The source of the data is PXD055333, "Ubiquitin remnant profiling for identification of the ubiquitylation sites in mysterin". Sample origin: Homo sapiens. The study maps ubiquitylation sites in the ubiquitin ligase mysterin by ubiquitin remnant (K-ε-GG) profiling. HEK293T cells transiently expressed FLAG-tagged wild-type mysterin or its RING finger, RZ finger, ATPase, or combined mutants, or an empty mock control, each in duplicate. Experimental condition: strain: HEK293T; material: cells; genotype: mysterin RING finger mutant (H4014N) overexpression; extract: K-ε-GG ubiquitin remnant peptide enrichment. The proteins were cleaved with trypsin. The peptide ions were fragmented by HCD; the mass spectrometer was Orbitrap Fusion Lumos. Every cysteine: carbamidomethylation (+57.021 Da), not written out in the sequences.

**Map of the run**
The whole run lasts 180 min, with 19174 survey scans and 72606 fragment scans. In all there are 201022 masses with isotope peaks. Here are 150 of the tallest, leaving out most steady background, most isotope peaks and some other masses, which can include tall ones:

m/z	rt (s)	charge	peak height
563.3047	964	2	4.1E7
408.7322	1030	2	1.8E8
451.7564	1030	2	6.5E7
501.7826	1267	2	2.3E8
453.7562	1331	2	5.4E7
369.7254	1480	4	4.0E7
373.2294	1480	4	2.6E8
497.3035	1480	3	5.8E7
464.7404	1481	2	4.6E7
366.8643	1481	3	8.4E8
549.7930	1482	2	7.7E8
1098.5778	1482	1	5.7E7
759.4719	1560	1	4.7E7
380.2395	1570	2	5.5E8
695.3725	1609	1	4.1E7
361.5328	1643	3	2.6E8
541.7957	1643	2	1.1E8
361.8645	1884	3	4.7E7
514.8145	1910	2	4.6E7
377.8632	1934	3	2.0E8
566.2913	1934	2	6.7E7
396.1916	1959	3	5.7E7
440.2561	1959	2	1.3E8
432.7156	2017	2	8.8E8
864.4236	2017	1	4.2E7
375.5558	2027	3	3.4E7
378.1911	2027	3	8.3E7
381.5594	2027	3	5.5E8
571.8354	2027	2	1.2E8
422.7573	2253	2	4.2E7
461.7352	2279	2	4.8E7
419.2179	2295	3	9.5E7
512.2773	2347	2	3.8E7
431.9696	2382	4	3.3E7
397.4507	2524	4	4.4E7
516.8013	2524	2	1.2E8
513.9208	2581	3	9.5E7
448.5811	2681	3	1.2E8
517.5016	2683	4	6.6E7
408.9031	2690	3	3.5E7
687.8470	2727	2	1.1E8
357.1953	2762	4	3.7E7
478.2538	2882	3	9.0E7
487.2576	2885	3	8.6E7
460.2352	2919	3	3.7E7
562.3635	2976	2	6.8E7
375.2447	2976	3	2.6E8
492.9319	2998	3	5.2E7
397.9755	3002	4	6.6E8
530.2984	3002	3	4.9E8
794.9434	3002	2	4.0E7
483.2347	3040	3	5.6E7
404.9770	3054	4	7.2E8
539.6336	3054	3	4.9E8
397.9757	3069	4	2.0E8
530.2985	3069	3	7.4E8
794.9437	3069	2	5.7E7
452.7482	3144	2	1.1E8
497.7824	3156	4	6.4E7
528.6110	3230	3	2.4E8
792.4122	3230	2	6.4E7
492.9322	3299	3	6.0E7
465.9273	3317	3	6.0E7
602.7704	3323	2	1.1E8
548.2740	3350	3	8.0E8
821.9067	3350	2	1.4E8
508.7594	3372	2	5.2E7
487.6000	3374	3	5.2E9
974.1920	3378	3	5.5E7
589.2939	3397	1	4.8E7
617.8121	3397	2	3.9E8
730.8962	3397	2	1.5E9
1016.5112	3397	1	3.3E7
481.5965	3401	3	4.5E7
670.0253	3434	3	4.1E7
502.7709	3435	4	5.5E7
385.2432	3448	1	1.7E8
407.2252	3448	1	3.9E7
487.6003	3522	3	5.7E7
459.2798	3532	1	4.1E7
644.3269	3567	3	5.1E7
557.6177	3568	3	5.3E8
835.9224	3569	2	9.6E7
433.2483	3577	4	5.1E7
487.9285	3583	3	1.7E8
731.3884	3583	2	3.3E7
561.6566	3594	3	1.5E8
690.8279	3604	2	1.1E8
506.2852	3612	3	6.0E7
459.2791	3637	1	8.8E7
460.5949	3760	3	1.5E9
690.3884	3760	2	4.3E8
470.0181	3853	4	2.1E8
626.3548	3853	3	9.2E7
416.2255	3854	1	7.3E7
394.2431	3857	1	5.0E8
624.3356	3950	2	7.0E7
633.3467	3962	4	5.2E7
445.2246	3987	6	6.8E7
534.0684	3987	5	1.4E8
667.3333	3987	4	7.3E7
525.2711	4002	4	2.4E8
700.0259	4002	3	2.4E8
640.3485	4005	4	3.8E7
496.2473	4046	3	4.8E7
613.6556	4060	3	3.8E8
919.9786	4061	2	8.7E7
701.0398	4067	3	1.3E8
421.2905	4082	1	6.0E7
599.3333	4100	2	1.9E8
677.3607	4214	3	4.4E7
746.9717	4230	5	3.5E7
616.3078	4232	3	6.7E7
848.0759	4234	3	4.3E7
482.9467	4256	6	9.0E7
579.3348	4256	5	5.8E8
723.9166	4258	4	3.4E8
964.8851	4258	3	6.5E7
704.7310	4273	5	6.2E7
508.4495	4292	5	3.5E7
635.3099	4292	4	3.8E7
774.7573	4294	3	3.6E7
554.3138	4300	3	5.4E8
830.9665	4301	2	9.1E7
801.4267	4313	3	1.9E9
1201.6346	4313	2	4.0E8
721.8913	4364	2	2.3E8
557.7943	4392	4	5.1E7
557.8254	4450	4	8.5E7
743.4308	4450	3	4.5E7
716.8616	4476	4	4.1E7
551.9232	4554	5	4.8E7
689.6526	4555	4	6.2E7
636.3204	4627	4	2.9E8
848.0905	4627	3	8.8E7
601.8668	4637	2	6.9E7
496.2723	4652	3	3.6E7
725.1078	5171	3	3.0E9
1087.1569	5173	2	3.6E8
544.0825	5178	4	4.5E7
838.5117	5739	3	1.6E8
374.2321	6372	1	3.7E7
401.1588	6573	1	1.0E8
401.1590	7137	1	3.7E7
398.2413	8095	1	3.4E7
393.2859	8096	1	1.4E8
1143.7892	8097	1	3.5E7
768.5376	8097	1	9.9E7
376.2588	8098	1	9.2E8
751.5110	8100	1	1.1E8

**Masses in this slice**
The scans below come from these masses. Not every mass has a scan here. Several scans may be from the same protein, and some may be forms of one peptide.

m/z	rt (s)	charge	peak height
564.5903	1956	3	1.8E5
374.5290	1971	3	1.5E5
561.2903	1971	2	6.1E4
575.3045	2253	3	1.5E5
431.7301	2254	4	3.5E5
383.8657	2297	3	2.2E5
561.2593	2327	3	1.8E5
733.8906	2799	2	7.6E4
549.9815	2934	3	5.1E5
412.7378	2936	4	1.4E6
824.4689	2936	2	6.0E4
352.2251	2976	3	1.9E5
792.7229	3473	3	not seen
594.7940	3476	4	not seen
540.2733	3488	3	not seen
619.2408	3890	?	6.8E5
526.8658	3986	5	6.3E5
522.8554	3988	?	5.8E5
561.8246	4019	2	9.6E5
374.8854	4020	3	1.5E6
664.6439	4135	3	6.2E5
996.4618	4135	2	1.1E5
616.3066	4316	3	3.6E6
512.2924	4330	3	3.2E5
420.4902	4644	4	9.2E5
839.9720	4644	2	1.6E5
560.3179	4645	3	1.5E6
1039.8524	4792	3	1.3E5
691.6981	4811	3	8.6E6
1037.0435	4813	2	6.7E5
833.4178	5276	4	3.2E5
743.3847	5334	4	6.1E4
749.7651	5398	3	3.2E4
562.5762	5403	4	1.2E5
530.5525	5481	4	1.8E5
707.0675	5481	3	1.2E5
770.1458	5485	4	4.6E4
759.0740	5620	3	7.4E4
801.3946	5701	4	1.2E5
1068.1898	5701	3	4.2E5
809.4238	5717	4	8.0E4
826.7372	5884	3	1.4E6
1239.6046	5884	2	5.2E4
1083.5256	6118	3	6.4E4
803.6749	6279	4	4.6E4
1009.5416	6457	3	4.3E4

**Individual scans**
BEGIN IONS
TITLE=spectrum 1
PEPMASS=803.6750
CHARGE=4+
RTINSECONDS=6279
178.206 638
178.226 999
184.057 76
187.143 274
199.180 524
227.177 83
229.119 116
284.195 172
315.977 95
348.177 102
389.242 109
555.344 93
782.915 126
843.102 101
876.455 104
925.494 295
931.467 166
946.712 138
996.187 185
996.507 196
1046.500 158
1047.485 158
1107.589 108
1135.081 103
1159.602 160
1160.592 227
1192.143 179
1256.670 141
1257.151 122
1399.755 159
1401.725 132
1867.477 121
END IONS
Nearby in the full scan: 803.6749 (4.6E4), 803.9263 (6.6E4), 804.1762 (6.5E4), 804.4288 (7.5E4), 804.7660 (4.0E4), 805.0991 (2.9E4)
Candidates:
  LLGMGDIEGLIDKVNELK(+114.04)LDDNEALIEK - fairly confident
  LLGMGDIEGLIDK(+114.04)VNELKLDDNEALIEK - doubtful
Same sequence; the site is what is uncertain.
Source protein: Signal recognition particle subunit SRP54 (SRP54, P61011)
Interpreted peaks (top candidate): {"a2": 199.180, "b2": 227.177, "b3": 284.195, "y3": 389.242, "y5-H2O": 555.344, "y8": 931.467, "y9": 1046.500, "y10": 1159.602, "y20(2+)": 1192.143, "y21(2+)": 1256.670, "y11": 1401.725}

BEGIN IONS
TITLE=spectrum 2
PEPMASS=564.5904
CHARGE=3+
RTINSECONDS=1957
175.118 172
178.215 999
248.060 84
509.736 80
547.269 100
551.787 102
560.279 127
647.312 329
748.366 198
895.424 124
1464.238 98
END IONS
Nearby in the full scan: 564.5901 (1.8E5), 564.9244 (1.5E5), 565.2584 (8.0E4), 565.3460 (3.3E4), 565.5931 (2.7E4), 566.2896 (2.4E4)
Candidates:
  AGEK(+114.04)HCFTSNEAAR - fairly confident
Source protein: tRNA (guanine(6)-N(2))-methyltransferase THUMP3 (THUMPD3, Q9BV44)
Interpreted peaks: {"y1": 175.118, "y5": 560.279, "y6": 647.312, "y7": 748.366, "y8": 895.424}

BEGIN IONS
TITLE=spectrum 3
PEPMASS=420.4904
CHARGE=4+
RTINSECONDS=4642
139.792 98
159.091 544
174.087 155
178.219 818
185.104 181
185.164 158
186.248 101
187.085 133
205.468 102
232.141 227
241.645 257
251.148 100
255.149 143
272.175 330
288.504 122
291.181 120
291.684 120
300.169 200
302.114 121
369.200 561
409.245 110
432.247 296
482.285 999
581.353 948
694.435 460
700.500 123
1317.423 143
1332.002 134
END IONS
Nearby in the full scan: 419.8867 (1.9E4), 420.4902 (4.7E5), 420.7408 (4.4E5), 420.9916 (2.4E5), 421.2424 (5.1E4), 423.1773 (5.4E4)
Candidates:
  NSLK(+114.04)ELWLVIHGR - fairly confident
Source protein: Cytochrome b5 type B (CYB5B, O43169)
Interpreted peaks: {"immonium W": 159.091, "a2": 174.087, "y3(2+)": 185.104, "y2": 232.141, "y4(2+)": 241.645, "internal LW-CO": 272.175, "y5(2+)": 291.181, "internal LW": 300.169, "y3": 369.200, "y7-NH3(2+)": 432.247, "y4": 482.285, "y5": 581.353, "y6": 694.435}

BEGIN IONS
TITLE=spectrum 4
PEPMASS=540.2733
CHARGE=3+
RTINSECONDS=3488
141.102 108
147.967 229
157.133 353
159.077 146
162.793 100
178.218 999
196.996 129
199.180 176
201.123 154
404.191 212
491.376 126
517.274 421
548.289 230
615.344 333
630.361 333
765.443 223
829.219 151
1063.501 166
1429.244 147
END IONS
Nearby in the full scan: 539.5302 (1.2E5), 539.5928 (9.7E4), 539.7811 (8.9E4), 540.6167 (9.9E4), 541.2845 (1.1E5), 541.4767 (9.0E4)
Candidates:
  AIEK(+114.04)MNGMLLNDR - fairly confident
Source protein: Polyadenylate-binding protein 1 (PABPC1, P11940) (or a close relative)
Interpreted peaks: {"a2": 157.133, "y3": 404.191, "y4": 517.274, "y5": 630.361, "y9": 1063.501}

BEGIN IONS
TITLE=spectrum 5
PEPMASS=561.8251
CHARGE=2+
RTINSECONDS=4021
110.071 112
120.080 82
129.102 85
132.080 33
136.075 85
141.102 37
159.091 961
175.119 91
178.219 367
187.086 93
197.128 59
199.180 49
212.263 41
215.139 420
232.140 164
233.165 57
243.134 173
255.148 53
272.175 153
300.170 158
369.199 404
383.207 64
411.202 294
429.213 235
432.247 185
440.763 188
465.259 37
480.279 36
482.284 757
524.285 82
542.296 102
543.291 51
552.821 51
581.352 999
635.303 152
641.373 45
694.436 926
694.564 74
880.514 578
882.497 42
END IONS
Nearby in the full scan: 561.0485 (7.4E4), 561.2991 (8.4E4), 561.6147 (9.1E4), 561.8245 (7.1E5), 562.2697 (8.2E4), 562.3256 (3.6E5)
Compared with scan 3, the neutral mass is about 556.30 Da lighter. Shared peaks include scan 3's y2, y3, y4, y5 and y6.
Candidates:
  ELWLVIHGR - confident
Source protein: Cytochrome b5 type B (CYB5B, O43169)
Interpreted peaks: {"immonium H": 110.071, "immonium W": 159.091, "y1": 175.119, "a2": 215.139, "y2": 232.140, "b2": 243.134, "internal LW-CO": 272.175, "internal LW": 300.170, "y3": 369.199, "b3-H2O": 411.202, "b3": 429.213, "y7-NH3(2+)": 432.247, "y7(2+)": 440.763, "y4-NH3": 465.259, "y4": 482.284, "b4-H2O": 524.285, "b4": 542.296, "prec-H2O(2+)": 552.821, "y5": 581.352, "y6": 694.436, "y7": 880.514}

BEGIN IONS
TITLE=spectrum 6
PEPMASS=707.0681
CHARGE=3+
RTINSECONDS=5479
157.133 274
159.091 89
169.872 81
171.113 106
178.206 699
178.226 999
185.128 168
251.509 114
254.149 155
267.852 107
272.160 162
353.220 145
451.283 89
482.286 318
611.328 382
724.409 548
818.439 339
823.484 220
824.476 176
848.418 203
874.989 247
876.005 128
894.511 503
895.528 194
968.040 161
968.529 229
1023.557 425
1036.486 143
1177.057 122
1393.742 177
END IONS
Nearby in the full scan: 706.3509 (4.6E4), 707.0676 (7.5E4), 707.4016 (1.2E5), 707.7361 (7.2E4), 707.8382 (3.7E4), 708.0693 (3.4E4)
Candidates:
  ALSVLK(+114.04)EQLEAVLEGHLR - confident
Source protein: Transmembrane protein 94 (TMEM94, Q12767)
Interpreted peaks: {"a2": 157.133, "internal AV": 171.113, "b2": 185.128, "b3-H2O": 254.149, "b3": 272.160, "b4-H2O": 353.220, "y4": 482.286, "y5": 611.328, "y6": 724.409, "y13(2+)": 818.439, "y7": 823.484, "y14(2+)": 874.989, "y8": 894.511, "y16(2+)": 968.040, "y9": 1023.557, "y12": 1393.742}

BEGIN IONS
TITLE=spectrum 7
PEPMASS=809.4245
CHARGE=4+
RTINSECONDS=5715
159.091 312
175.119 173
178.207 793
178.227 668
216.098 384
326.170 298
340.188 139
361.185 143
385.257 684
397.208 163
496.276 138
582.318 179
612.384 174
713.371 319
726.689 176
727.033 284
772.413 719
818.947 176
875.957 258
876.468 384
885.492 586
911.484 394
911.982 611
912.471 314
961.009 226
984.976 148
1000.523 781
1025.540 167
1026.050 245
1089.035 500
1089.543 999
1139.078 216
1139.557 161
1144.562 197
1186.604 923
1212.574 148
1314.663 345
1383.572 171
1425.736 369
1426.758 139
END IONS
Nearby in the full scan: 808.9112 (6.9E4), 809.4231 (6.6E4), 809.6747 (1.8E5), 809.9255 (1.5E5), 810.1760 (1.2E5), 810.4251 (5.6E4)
Candidates:
  SQIK(+114.04)EGKPSWGLPIDAVQWDICNLPLR - tentative
  SQIKEGK(+114.04)PSWGLPIDAVQWDICNLPLR - doubtful
Same sequence; the site is what is uncertain.
Source protein: tRNA (guanine(6)-N(2))-methyltransferase THUMP3 (THUMPD3, Q9BV44)
Interpreted peaks (top candidate): {"immonium W": 159.091, "y1": 175.119, "b2": 216.098, "internal PID": 326.170, "y3": 385.257, "internal PIDA": 397.208, "internal PIDAV": 496.276, "y5": 612.384, "b12(2+)": 713.371, "y6": 772.413, "b15(2+)": 875.957, "b7": 885.492, "b16(2+)": 911.484, "b16(2+) iso1": 911.982, "b17(2+)": 961.009, "y8": 1000.523, "y9": 1186.604, "y10": 1314.663, "b12": 1425.736}

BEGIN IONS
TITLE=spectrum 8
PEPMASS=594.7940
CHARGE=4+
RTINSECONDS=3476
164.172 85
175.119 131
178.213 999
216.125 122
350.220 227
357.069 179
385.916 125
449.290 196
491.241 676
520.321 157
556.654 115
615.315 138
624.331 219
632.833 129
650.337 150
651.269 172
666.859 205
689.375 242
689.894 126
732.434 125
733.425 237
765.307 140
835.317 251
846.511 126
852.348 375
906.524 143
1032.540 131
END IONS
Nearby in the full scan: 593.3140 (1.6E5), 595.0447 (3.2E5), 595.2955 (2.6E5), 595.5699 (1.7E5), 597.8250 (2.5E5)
Candidates:
  VIHVAGK(+114.04)ETTNIFSNCGCVR - confident
Source protein: Ataxin-10 (ATXN10, Q9UBB4)
Interpreted peaks: {"y1": 175.119, "b3": 350.220, "b4": 449.290, "y4": 491.241, "b5": 520.321, "b11-NH3(2+)": 624.331, "b11(2+)": 632.833, "y5": 651.269, "b12(2+)": 689.375, "y6": 765.307, "y7-NH3": 835.317, "y7": 852.348, "b9-NH3": 1032.540}

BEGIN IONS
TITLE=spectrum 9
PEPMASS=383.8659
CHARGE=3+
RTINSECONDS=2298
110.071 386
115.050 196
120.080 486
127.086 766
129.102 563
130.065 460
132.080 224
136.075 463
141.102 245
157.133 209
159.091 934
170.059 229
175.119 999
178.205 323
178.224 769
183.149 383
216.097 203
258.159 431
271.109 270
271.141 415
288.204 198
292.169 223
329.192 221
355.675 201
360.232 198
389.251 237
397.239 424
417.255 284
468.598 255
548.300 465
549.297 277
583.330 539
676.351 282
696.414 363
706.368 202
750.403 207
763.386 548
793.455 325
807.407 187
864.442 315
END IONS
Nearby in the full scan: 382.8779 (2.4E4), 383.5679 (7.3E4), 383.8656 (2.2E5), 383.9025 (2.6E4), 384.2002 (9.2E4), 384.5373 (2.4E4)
Candidates:
  VWTSQMK(+114.04)R - confident
Source protein: 6-phosphofructo-2-kinase/fructose-2,6-bisphosphatase 4 (PFKFB4, Q16877)
Interpreted peaks: {"immonium W": 159.091, "y1": 175.119, "a2": 258.159, "y2": 417.255, "y3": 548.300, "y4": 676.351, "y5": 763.386, "y6": 864.442}

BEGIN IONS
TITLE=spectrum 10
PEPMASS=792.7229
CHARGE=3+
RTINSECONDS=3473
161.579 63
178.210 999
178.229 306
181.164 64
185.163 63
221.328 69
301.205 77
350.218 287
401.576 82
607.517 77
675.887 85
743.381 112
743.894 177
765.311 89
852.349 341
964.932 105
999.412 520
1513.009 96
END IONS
The same neutral mass as scan 8, in a different charge state and at about the same time. Recurring here: that scan's b3, y6 and y7.
Candidates:
  VIHVAGK(+114.04)ETTNIFSNCGCVR - tentative
Source protein: Ataxin-10 (ATXN10, Q9UBB4), if the peptide is right
Interpreted peaks: {"a2": 185.163, "b3": 350.218, "y6": 765.311, "y7": 852.349, "y8": 999.412}

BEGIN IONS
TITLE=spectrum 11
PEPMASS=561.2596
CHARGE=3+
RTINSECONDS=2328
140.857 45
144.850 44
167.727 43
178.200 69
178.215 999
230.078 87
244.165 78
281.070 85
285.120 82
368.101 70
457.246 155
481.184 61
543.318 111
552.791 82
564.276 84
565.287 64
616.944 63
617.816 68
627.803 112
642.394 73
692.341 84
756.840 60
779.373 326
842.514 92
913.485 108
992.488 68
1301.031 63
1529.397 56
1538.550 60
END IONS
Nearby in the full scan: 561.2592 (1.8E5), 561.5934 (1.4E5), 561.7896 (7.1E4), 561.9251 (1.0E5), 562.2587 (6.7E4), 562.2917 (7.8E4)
Candidates:
  GGDMSK(+114.04)NVSQSQMAK - fairly confident
Source protein: Signal recognition particle subunit SRP54 (SRP54, P61011)
Interpreted peaks: {"b3": 230.078, "y10(2+)": 617.816, "y6": 692.341, "y7": 779.373, "y9": 992.488}

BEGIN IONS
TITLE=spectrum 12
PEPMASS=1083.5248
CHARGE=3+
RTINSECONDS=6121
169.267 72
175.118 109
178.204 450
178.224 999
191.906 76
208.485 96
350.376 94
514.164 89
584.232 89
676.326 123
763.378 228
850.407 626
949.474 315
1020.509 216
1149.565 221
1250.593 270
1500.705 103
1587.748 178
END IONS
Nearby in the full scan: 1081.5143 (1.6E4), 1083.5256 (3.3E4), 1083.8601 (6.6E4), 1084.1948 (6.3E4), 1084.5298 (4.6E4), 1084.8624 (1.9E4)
Candidates:
  ASPSSLLAK(+114.04)FSEDTLSSYTEAVSSQEMLR - fairly confident
Source protein: Transmembrane protein 94 (TMEM94, Q12767)
Interpreted peaks: {"y1": 175.118, "y6": 763.378, "y7": 850.407, "y8": 949.474, "y9": 1020.509, "y10": 1149.565, "y11": 1250.593, "y13": 1500.705, "y14": 1587.748}

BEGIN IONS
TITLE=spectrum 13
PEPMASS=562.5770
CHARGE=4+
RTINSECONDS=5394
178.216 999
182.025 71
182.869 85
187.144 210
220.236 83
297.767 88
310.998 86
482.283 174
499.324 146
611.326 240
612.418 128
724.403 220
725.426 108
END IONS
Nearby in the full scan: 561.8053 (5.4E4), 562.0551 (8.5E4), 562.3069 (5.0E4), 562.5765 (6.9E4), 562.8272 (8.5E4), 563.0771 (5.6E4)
Against scan 6, the neutral mass is about 128.10 Da heavier. Recurring here: that scan's y4, y5 and y6.
Candidates:
  KALSVLK(+114.04)EQLEAVLEGHLR - fairly confident
Source protein: Transmembrane protein 94 (TMEM94, Q12767)
Interpreted peaks: {"y4": 482.283, "b5": 499.324, "y5": 611.326, "y6": 724.403}

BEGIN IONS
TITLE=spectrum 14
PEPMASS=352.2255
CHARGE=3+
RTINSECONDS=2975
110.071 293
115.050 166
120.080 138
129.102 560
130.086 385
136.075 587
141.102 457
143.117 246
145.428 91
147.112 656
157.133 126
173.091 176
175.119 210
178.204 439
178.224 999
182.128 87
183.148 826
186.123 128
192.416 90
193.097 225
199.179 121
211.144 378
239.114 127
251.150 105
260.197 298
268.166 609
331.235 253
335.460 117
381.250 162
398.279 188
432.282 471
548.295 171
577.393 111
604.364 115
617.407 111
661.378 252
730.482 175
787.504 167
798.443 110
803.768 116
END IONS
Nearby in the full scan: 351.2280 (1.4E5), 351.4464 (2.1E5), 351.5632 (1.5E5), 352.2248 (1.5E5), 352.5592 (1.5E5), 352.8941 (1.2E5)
Candidates: none found

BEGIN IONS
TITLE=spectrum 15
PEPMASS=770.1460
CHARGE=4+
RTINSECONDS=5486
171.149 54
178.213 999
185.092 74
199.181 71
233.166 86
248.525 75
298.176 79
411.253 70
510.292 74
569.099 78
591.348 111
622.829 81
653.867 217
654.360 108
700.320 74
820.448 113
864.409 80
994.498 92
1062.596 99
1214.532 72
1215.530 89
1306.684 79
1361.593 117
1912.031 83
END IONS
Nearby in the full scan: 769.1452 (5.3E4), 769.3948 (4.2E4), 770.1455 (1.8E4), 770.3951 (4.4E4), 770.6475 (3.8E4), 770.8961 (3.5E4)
Candidates:
  SPIIFIGTGEHIDDFEPFK(+114.04)TQPFISK - fairly confident
Source protein: Signal recognition particle subunit SRP54 (SRP54, P61011)
Interpreted peaks: {"b2": 185.092, "b3": 298.176, "b4": 411.253, "y5": 591.348, "y10(2+)": 653.867, "y7": 820.448, "y8": 1062.596}

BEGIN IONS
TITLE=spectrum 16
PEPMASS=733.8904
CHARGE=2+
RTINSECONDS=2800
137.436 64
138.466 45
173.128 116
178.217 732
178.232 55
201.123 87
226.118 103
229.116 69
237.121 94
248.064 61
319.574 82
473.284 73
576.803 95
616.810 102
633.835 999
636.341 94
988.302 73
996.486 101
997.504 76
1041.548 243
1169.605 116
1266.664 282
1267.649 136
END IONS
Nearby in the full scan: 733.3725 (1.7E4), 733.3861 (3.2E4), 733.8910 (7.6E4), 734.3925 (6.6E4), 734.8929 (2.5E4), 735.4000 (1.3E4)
Candidates:
  TVPQYK(+114.04)YAAGVR - fairly confident
Source protein: Polyadenylate-binding protein 1 (PABPC1, P11940)
Interpreted peaks: {"a2": 173.128, "b2": 201.123, "internal PQ": 226.118, "y5": 473.284, "y10(2+)": 633.835, "y6": 636.341, "y8": 1041.548, "y9": 1169.605, "y10": 1266.664}

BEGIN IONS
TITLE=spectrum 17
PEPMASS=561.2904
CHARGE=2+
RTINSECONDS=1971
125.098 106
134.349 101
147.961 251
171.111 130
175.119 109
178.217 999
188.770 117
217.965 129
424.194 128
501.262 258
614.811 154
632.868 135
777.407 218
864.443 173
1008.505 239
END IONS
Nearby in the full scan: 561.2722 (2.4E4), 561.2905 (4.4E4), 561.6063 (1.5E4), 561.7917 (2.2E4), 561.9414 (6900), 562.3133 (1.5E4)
Candidates:
  LGSSCK(+114.04)ISR - confident
Source protein: tRNA (guanine(6)-N(2))-methyltransferase THUMP3 (THUMPD3, Q9BV44)
Interpreted peaks: {"b2": 171.111, "y1": 175.119, "y5": 777.407, "y6": 864.443, "y8": 1008.505}

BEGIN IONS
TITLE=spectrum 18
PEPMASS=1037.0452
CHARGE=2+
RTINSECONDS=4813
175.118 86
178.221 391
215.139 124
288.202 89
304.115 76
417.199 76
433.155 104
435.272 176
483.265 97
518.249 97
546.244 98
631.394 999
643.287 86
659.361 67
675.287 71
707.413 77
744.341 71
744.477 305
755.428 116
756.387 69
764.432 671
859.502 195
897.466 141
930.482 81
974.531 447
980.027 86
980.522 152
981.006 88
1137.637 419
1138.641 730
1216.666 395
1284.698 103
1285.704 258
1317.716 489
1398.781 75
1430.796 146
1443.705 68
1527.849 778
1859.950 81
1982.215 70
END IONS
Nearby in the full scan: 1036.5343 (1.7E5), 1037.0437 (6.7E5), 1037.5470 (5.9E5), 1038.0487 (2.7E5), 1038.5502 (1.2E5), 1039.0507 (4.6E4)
Candidates:
  ITSDEPLTK(+114.04)DDIPVFLR - confident
Source protein: Ataxin-10 (ATXN10, Q9UBB4)
Interpreted peaks: {"y1": 175.118, "b2": 215.139, "y2": 288.202, "internal TSD": 304.115, "b4": 417.199, "internal TSDE": 433.155, "y3": 435.272, "a5": 518.249, "b5": 546.244, "y5": 631.394, "b6": 643.287, "y10(2+)": 659.361, "y6": 744.477, "y12-H2O(2+)": 755.428, "b7": 756.387, "y12(2+)": 764.432, "y7": 859.502, "y8": 974.531, "y9": 1216.666, "y10": 1317.716, "y11": 1430.796, "y12": 1527.849}

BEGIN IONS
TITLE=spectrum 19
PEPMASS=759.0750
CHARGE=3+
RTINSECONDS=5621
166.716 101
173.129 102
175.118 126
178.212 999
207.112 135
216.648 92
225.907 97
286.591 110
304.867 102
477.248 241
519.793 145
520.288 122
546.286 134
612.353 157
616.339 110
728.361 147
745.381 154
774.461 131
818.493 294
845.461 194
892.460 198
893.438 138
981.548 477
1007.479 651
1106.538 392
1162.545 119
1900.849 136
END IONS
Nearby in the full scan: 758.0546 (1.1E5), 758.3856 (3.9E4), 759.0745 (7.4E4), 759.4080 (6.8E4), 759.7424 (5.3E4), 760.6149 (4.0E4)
Candidates:
  LK(+114.04)QQPLFSLVDFEQVVDR - fairly confident
Source protein: Gamma-tubulin complex component 4 (TUBGCP4, Q9UGJ1)
Interpreted peaks: {"y1": 175.118, "b8-H2O(2+)": 519.793, "b8-NH3(2+)": 520.288, "b4": 612.353, "y5": 616.339, "y6-NH3": 728.361, "y6": 745.381, "y7": 892.460, "y8": 1007.479, "y9": 1106.538}

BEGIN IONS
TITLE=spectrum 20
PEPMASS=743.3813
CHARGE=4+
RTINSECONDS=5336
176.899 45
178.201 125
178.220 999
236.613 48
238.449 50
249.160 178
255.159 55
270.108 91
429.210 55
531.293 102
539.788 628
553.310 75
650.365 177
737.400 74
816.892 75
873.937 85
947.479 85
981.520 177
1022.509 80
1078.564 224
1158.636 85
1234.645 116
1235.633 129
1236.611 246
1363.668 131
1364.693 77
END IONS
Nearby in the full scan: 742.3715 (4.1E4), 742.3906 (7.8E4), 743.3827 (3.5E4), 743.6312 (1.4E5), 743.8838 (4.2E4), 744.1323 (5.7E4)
Candidates:
  GIK(+114.04)DDEHIVLEPGDLFPPFSPPPSPR - fairly confident
Source protein: Transmembrane protein 94 (TMEM94, Q12767)
Interpreted peaks: {"internal PGD": 270.108, "y10(2+)": 539.788, "y5": 553.310, "y6": 650.365, "y7": 737.400, "b14(2+)": 816.892, "y9": 981.520, "b8": 1022.509, "y10": 1078.564, "b10": 1234.645, "b11": 1363.668}

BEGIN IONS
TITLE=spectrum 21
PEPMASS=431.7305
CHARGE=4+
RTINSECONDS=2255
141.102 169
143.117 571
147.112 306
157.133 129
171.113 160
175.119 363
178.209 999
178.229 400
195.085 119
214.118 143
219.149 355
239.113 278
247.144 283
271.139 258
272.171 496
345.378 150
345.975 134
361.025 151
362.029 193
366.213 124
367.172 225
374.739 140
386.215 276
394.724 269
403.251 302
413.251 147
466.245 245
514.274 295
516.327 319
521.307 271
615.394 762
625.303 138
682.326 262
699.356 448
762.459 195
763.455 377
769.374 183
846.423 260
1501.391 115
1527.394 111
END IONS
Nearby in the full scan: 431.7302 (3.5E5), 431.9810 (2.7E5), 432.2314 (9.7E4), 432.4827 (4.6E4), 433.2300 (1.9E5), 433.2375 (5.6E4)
Candidates:
  AVTHQVK(+114.04)FGQQNPR - confident
Source protein: Zinc finger CCCH domain-containing protein 15 (ZC3H15, Q8WU90)
Interpreted peaks: {"a2": 143.117, "b2": 171.113, "y1": 175.119, "y2": 272.171, "internal THQ": 367.172, "y3": 386.215, "y4": 514.274, "y5-NH3": 625.303, "y6-NH3": 682.326, "y6": 699.356, "y7": 846.423}

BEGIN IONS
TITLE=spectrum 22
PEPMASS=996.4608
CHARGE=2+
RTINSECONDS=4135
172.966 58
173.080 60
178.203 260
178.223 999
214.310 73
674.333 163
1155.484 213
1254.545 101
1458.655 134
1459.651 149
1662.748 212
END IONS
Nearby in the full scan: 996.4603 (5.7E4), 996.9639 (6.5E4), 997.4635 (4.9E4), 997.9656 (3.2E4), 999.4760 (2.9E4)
Candidates:
  SK(+114.04)GFGFVCFSSPEEATK - fairly confident
Source protein: Polyadenylate-binding protein 1 (PABPC1, P11940) (or a close relative)
Interpreted peaks: {"y6": 674.333, "y10": 1155.484, "y11": 1254.545, "y13": 1458.655, "y13 iso1": 1459.651, "y15": 1662.748}

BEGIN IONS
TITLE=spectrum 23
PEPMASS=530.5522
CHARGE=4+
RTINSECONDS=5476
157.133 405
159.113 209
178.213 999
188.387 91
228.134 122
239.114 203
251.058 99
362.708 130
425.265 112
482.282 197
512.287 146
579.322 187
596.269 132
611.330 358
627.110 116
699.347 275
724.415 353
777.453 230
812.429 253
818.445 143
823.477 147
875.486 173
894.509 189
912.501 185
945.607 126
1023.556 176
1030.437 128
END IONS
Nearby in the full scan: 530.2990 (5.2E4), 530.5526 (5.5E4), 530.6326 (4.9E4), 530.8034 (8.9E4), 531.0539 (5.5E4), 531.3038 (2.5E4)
The same neutral mass as scan 6, at another charge and at about the same time. Recurring here: that scan's y4, y5, y6, y7, y8, y9 and y13(2+).
Candidates:
  ALSVLK(+114.04)EQLEAVLEGHLR - fairly confident
Source protein: Transmembrane protein 94 (TMEM94, Q12767)
Interpreted peaks: {"a2": 157.133, "y6(2+)": 362.708, "y3": 425.265, "y4": 482.282, "y9(2+)": 512.287, "y5": 611.330, "y6": 724.415, "y13(2+)": 818.445, "y7": 823.477, "y8": 894.509, "y9": 1023.556}

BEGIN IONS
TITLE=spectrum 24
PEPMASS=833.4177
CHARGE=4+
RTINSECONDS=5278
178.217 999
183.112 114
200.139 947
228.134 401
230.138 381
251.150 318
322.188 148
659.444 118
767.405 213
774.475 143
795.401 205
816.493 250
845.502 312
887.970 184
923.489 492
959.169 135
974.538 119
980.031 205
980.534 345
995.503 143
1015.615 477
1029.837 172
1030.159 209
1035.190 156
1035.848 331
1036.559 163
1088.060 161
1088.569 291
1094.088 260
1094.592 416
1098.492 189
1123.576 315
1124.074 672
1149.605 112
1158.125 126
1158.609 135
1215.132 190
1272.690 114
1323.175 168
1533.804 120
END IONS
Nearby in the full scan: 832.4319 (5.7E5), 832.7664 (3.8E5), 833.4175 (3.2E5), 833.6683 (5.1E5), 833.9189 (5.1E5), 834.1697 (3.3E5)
Candidates:
  NLTEDNSQNQDLIAK(+114.04)MEEQGLADASLLKK - fairly confident
Source protein: Ataxin-10 (ATXN10, Q9UBB4)
Interpreted peaks: {"a2": 200.139, "b2": 228.134, "y6": 659.444, "y7": 774.475, "y8": 845.502, "y15(2+)": 887.970, "y16(2+)": 923.489, "y17(2+)": 980.031, "y17(2+) iso1": 980.534, "y10": 1015.615, "y19(2+)": 1094.088, "y19(2+) iso1": 1094.592, "y20-NH3(2+)": 1149.605, "y20(2+)": 1158.125, "y21(2+)": 1215.132}

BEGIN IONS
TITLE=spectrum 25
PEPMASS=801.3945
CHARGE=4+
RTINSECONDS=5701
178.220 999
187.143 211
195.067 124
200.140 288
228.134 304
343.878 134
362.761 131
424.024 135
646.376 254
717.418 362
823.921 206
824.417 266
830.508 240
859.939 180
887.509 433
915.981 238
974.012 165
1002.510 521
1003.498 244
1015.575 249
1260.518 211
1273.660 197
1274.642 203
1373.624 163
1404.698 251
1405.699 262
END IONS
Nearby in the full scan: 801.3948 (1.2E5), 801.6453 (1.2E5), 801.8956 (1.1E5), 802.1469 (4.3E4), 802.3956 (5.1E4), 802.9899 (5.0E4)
Relative to scan 24, this peptide measures about 128.09 Da lighter. Recurring here: scan 24's b2. Moved by the same mass, divided by the ion's charge: that scan's y7 to 646.376 (y6 here), y8 to 717.418 (y7 here), y10 to 887.509 (y9 here), y15(2+) to 823.921 (y14(2+) here), y17(2+) to 915.981 (y16(2+) here).
Candidates:
  NLTEDNSQNQDLIAK(+114.04)MEEQGLADASLLK - fairly confident
Source protein: Ataxin-10 (ATXN10, Q9UBB4)
Interpreted peaks: {"y3(2+)": 187.143, "a2": 200.140, "b2": 228.134, "y6": 646.376, "y7": 717.418, "y14(2+)": 823.921, "y14(2+) iso1": 824.417, "y9": 887.509, "y16(2+)": 915.981, "y10": 1015.575, "y12": 1273.660, "y13": 1404.698, "y13 iso1": 1405.699}

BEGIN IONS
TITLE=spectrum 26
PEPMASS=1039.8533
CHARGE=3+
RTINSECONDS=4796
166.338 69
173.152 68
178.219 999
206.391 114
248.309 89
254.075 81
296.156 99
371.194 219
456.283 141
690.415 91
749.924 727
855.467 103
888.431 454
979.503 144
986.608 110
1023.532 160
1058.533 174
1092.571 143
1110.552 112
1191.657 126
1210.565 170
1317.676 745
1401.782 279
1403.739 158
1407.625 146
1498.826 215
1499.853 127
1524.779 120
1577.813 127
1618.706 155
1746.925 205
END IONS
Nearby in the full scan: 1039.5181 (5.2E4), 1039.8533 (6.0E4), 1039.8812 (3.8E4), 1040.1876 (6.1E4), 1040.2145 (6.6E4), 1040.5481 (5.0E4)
Candidates:
  FSSSNSK(+114.04)TAGYYPNPPLVLSSDETLISK picked at isotope +1 - fairly confident
Source protein: 5'-nucleotidase domain-containing protein 1 (NT5DC1, Q5TFE4)
Interpreted peaks: {"y6": 690.415, "y14(2+)": 749.924, "y16(2+)": 855.467, "y9": 979.503, "y10": 1092.571, "y11": 1191.657, "y13": 1401.782, "b12": 1407.625, "y14": 1498.826, "b14": 1618.706}

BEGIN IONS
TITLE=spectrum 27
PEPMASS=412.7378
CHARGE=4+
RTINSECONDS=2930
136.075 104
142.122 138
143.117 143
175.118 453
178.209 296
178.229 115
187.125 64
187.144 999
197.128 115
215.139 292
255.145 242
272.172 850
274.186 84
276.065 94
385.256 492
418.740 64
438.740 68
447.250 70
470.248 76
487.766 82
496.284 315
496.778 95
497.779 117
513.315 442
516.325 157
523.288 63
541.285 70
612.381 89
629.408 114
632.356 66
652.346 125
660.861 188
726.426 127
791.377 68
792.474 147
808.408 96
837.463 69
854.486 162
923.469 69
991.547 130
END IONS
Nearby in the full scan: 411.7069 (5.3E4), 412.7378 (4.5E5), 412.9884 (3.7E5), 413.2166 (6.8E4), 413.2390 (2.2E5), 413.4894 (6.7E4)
Candidates:
  ITLSK(+114.04)HQNVQLPR - confident
Source protein: Polypyrimidine tract-binding protein 1 (PTBP1, P26599)
Interpreted peaks: {"y1": 175.118, "a2": 187.144, "b2-H2O": 197.128, "b2": 215.139, "y2-NH3": 255.145, "y2": 272.172, "y3": 385.256, "y8-NH3(2+)": 487.766, "y4": 513.315, "y5": 612.381, "y10-NH3(2+)": 652.346, "y10(2+)": 660.861, "y6": 726.426, "y7-NH3": 837.463, "y7": 854.486, "y8": 991.547}

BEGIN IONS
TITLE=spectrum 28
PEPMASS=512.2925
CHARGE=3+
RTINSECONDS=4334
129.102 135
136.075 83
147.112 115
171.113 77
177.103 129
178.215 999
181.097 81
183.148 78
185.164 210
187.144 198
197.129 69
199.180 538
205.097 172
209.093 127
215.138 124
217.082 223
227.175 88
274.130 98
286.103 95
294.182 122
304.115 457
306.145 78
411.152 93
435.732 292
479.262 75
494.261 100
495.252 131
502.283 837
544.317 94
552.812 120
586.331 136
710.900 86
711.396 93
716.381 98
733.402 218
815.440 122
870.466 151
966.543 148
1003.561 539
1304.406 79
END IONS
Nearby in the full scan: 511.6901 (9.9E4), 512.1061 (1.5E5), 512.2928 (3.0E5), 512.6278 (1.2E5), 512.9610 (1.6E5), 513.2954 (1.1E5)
Candidates:
  LIGFTPGAK(+114.04)ELFK - confident
Source protein: Transmembrane protein 94 (TMEM94, Q12767)
Interpreted peaks: {"y1-H2O": 129.102, "y1": 147.112, "a2": 199.180, "b2": 227.175, "y2": 294.182, "internal GFT": 306.145, "y8(2+)": 502.283, "y9(2+)": 552.812, "y12(2+)": 711.396, "y8": 1003.561}

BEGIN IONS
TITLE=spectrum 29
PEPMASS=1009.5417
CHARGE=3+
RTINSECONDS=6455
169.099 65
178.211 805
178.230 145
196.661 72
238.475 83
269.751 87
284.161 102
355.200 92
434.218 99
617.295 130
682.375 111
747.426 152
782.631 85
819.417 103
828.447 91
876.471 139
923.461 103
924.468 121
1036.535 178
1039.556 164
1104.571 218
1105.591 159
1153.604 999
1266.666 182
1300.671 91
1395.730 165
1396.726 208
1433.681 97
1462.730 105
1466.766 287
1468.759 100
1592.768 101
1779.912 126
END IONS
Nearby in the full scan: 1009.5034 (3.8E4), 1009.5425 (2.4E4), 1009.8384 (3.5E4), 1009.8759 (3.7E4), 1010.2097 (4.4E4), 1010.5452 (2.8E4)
Candidates:
  ISTYSTIAIPSIEAIAELPLDYK(+114.04)FTR - tentative
Source protein: 5'-nucleotidase domain-containing protein 1 (NT5DC1, Q5TFE4), if the peptide is right
Interpreted peaks: {"b3-H2O": 284.161, "b8-H2O": 819.417, "y5": 828.447, "y8": 1153.604, "y9": 1266.666, "y10": 1395.730, "y10 iso1": 1396.726, "y11": 1466.766, "y14": 1779.912}

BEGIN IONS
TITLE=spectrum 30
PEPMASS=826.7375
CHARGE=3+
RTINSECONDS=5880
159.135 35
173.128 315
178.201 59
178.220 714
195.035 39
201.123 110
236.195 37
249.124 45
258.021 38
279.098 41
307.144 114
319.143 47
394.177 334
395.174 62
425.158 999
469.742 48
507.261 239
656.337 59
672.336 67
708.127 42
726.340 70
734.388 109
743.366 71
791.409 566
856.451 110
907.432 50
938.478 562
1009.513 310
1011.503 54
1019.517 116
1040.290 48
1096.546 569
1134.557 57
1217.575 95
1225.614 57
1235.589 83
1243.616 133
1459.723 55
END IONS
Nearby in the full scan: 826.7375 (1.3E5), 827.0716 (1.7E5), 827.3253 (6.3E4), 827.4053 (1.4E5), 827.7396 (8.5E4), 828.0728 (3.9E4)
Candidates:
  SIDNK(+114.04)ALYDTFSAFGNILSCK - confident
Source protein: Polyadenylate-binding protein 1 (PABPC1, P11940) (or a close relative)
Interpreted peaks: {"a2": 173.128, "b2": 201.123, "internal TF": 249.124, "internal YD": 279.098, "y2": 307.144, "internal FGN": 319.143, "y3": 394.177, "y8(2+)": 469.742, "y4": 507.261, "b5": 672.336, "b6-NH3": 726.340, "y6": 734.388, "b6": 743.366, "y7": 791.409, "b7": 856.451, "y8": 938.478, "y9": 1009.513, "b8": 1019.517, "y10": 1096.546, "b10-H2O": 1217.575, "y11-H2O": 1225.614, "b10": 1235.589, "y11": 1243.616}

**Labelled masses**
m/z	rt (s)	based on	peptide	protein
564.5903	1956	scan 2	AGEK(+114.04)HCFTSNEAAR	THUMPD3
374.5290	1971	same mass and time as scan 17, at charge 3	LGSSCK(+114.04)ISR	THUMPD3
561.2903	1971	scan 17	LGSSCK(+114.04)ISR	THUMPD3
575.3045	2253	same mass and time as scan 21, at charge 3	AVTHQVK(+114.04)FGQQNPR	ZC3H15
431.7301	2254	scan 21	AVTHQVK(+114.04)FGQQNPR	ZC3H15
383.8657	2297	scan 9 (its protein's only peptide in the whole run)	VWTSQMK(+114.04)R	PFKFB4 (rests on one peptide)
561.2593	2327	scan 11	GGDMSK(+114.04)NVSQSQMAK	SRP54
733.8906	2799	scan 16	TVPQYK(+114.04)YAAGVR	PABPC1
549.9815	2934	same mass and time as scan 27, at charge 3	ITLSK(+114.04)HQNVQLPR	PTBP1
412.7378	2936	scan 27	ITLSK(+114.04)HQNVQLPR	PTBP1
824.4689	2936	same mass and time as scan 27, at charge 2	ITLSK(+114.04)HQNVQLPR	PTBP1
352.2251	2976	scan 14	no label	-
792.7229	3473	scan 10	VIHVAGK(+114.04)ETTNIFSNCGCVR (uncertain)	ATXN10, if the peptide is right
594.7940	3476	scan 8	VIHVAGK(+114.04)ETTNIFSNCGCVR	ATXN10
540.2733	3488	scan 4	AIEK(+114.04)MNGMLLNDR	PABPC1 (or a close relative)
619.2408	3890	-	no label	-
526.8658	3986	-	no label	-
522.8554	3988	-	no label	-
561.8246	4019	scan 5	ELWLVIHGR	CYB5B
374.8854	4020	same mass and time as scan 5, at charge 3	ELWLVIHGR	CYB5B
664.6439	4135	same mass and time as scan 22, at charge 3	SK(+114.04)GFGFVCFSSPEEATK	PABPC1 (or a close relative)
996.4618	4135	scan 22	SK(+114.04)GFGFVCFSSPEEATK	PABPC1 (or a close relative)
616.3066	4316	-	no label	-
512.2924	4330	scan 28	LIGFTPGAK(+114.04)ELFK	TMEM94
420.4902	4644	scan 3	NSLK(+114.04)ELWLVIHGR	CYB5B
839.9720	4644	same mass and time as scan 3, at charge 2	NSLK(+114.04)ELWLVIHGR	CYB5B
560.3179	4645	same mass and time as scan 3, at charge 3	NSLK(+114.04)ELWLVIHGR	CYB5B
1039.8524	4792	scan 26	FSSSNSK(+114.04)TAGYYPNPPLVLSSDETLISK picked at isotope +1	NT5DC1
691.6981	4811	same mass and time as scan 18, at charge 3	ITSDEPLTK(+114.04)DDIPVFLR	ATXN10
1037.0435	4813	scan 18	ITSDEPLTK(+114.04)DDIPVFLR	ATXN10
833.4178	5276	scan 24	NLTEDNSQNQDLIAK(+114.04)MEEQGLADASLLKK	ATXN10
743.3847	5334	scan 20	GIK(+114.04)DDEHIVLEPGDLFPPFSPPPSPR	TMEM94
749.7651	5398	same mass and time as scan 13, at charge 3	KALSVLK(+114.04)EQLEAVLEGHLR	TMEM94
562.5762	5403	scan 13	KALSVLK(+114.04)EQLEAVLEGHLR	TMEM94
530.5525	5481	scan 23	ALSVLK(+114.04)EQLEAVLEGHLR	TMEM94
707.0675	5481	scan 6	ALSVLK(+114.04)EQLEAVLEGHLR	TMEM94
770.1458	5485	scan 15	SPIIFIGTGEHIDDFEPFK(+114.04)TQPFISK	SRP54
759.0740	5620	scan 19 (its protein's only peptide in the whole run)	LK(+114.04)QQPLFSLVDFEQVVDR	TUBGCP4 (rests on one peptide)
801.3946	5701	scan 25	NLTEDNSQNQDLIAK(+114.04)MEEQGLADASLLK	ATXN10
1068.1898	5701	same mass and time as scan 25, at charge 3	NLTEDNSQNQDLIAK(+114.04)MEEQGLADASLLK	ATXN10
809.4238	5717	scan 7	SQIK(+114.04)EGKPSWGLPIDAVQWDICNLPLR (site uncertain)	THUMPD3
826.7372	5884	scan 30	SIDNK(+114.04)ALYDTFSAFGNILSCK	PABPC1 (or a close relative)
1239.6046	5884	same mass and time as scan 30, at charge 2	SIDNK(+114.04)ALYDTFSAFGNILSCK	PABPC1 (or a close relative)
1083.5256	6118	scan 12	ASPSSLLAK(+114.04)FSEDTLSSYTEAVSSQEMLR	TMEM94
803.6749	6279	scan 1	LLGMGDIEGLIDKVNELK(+114.04)LDDNEALIEK (site uncertain)	SRP54
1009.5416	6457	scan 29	ISTYSTIAIPSIEAIAELPLDYK(+114.04)FTR (uncertain)	NT5DC1, if the peptide is right

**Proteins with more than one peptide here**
- Scans 1, 11 and 15: 3 peptides of Signal recognition particle subunit SRP54 (SRP54, P61011). These scans cover residues 268-321 and 443-457 of its 504 residues.
- Scans 2, 7 and 17: 3 peptides of tRNA (guanine(6)-N(2))-methyltransferase THUMP3 (THUMPD3, Q9BV44). These scans cover residues 60-68, 234-247 and 370-396 of its 507 residues.
- Scans 3 and 5: 2 peptides of Cytochrome b5 type B (CYB5B, O43169). These scans cover residues 36-48 of its 150 residues.
- Scans 4, 16, 22 and 30: 4 peptides of Polyadenylate-binding protein 1 (PABPC1, P11940). These scans cover residues 109-129, 154-166, 332-348 and 507-518 of its 636 residues. 3 of the peptides could also come from a close relative.
- Scans 6, 12, 13, 20, 23 and 28: 5 peptides of Transmembrane protein 94 (TMEM94, Q12767). These scans cover residues 21-39, 202-227, 352-380 and 636-648 of its 1356 residues.
- Scans 8, 18, 24 and 25: 4 peptides of Ataxin-10 (ATXN10, Q9UBB4). These scans cover residues 254-270, 339-358 and 424-452 of its 475 residues. Scan 10 may belong here too.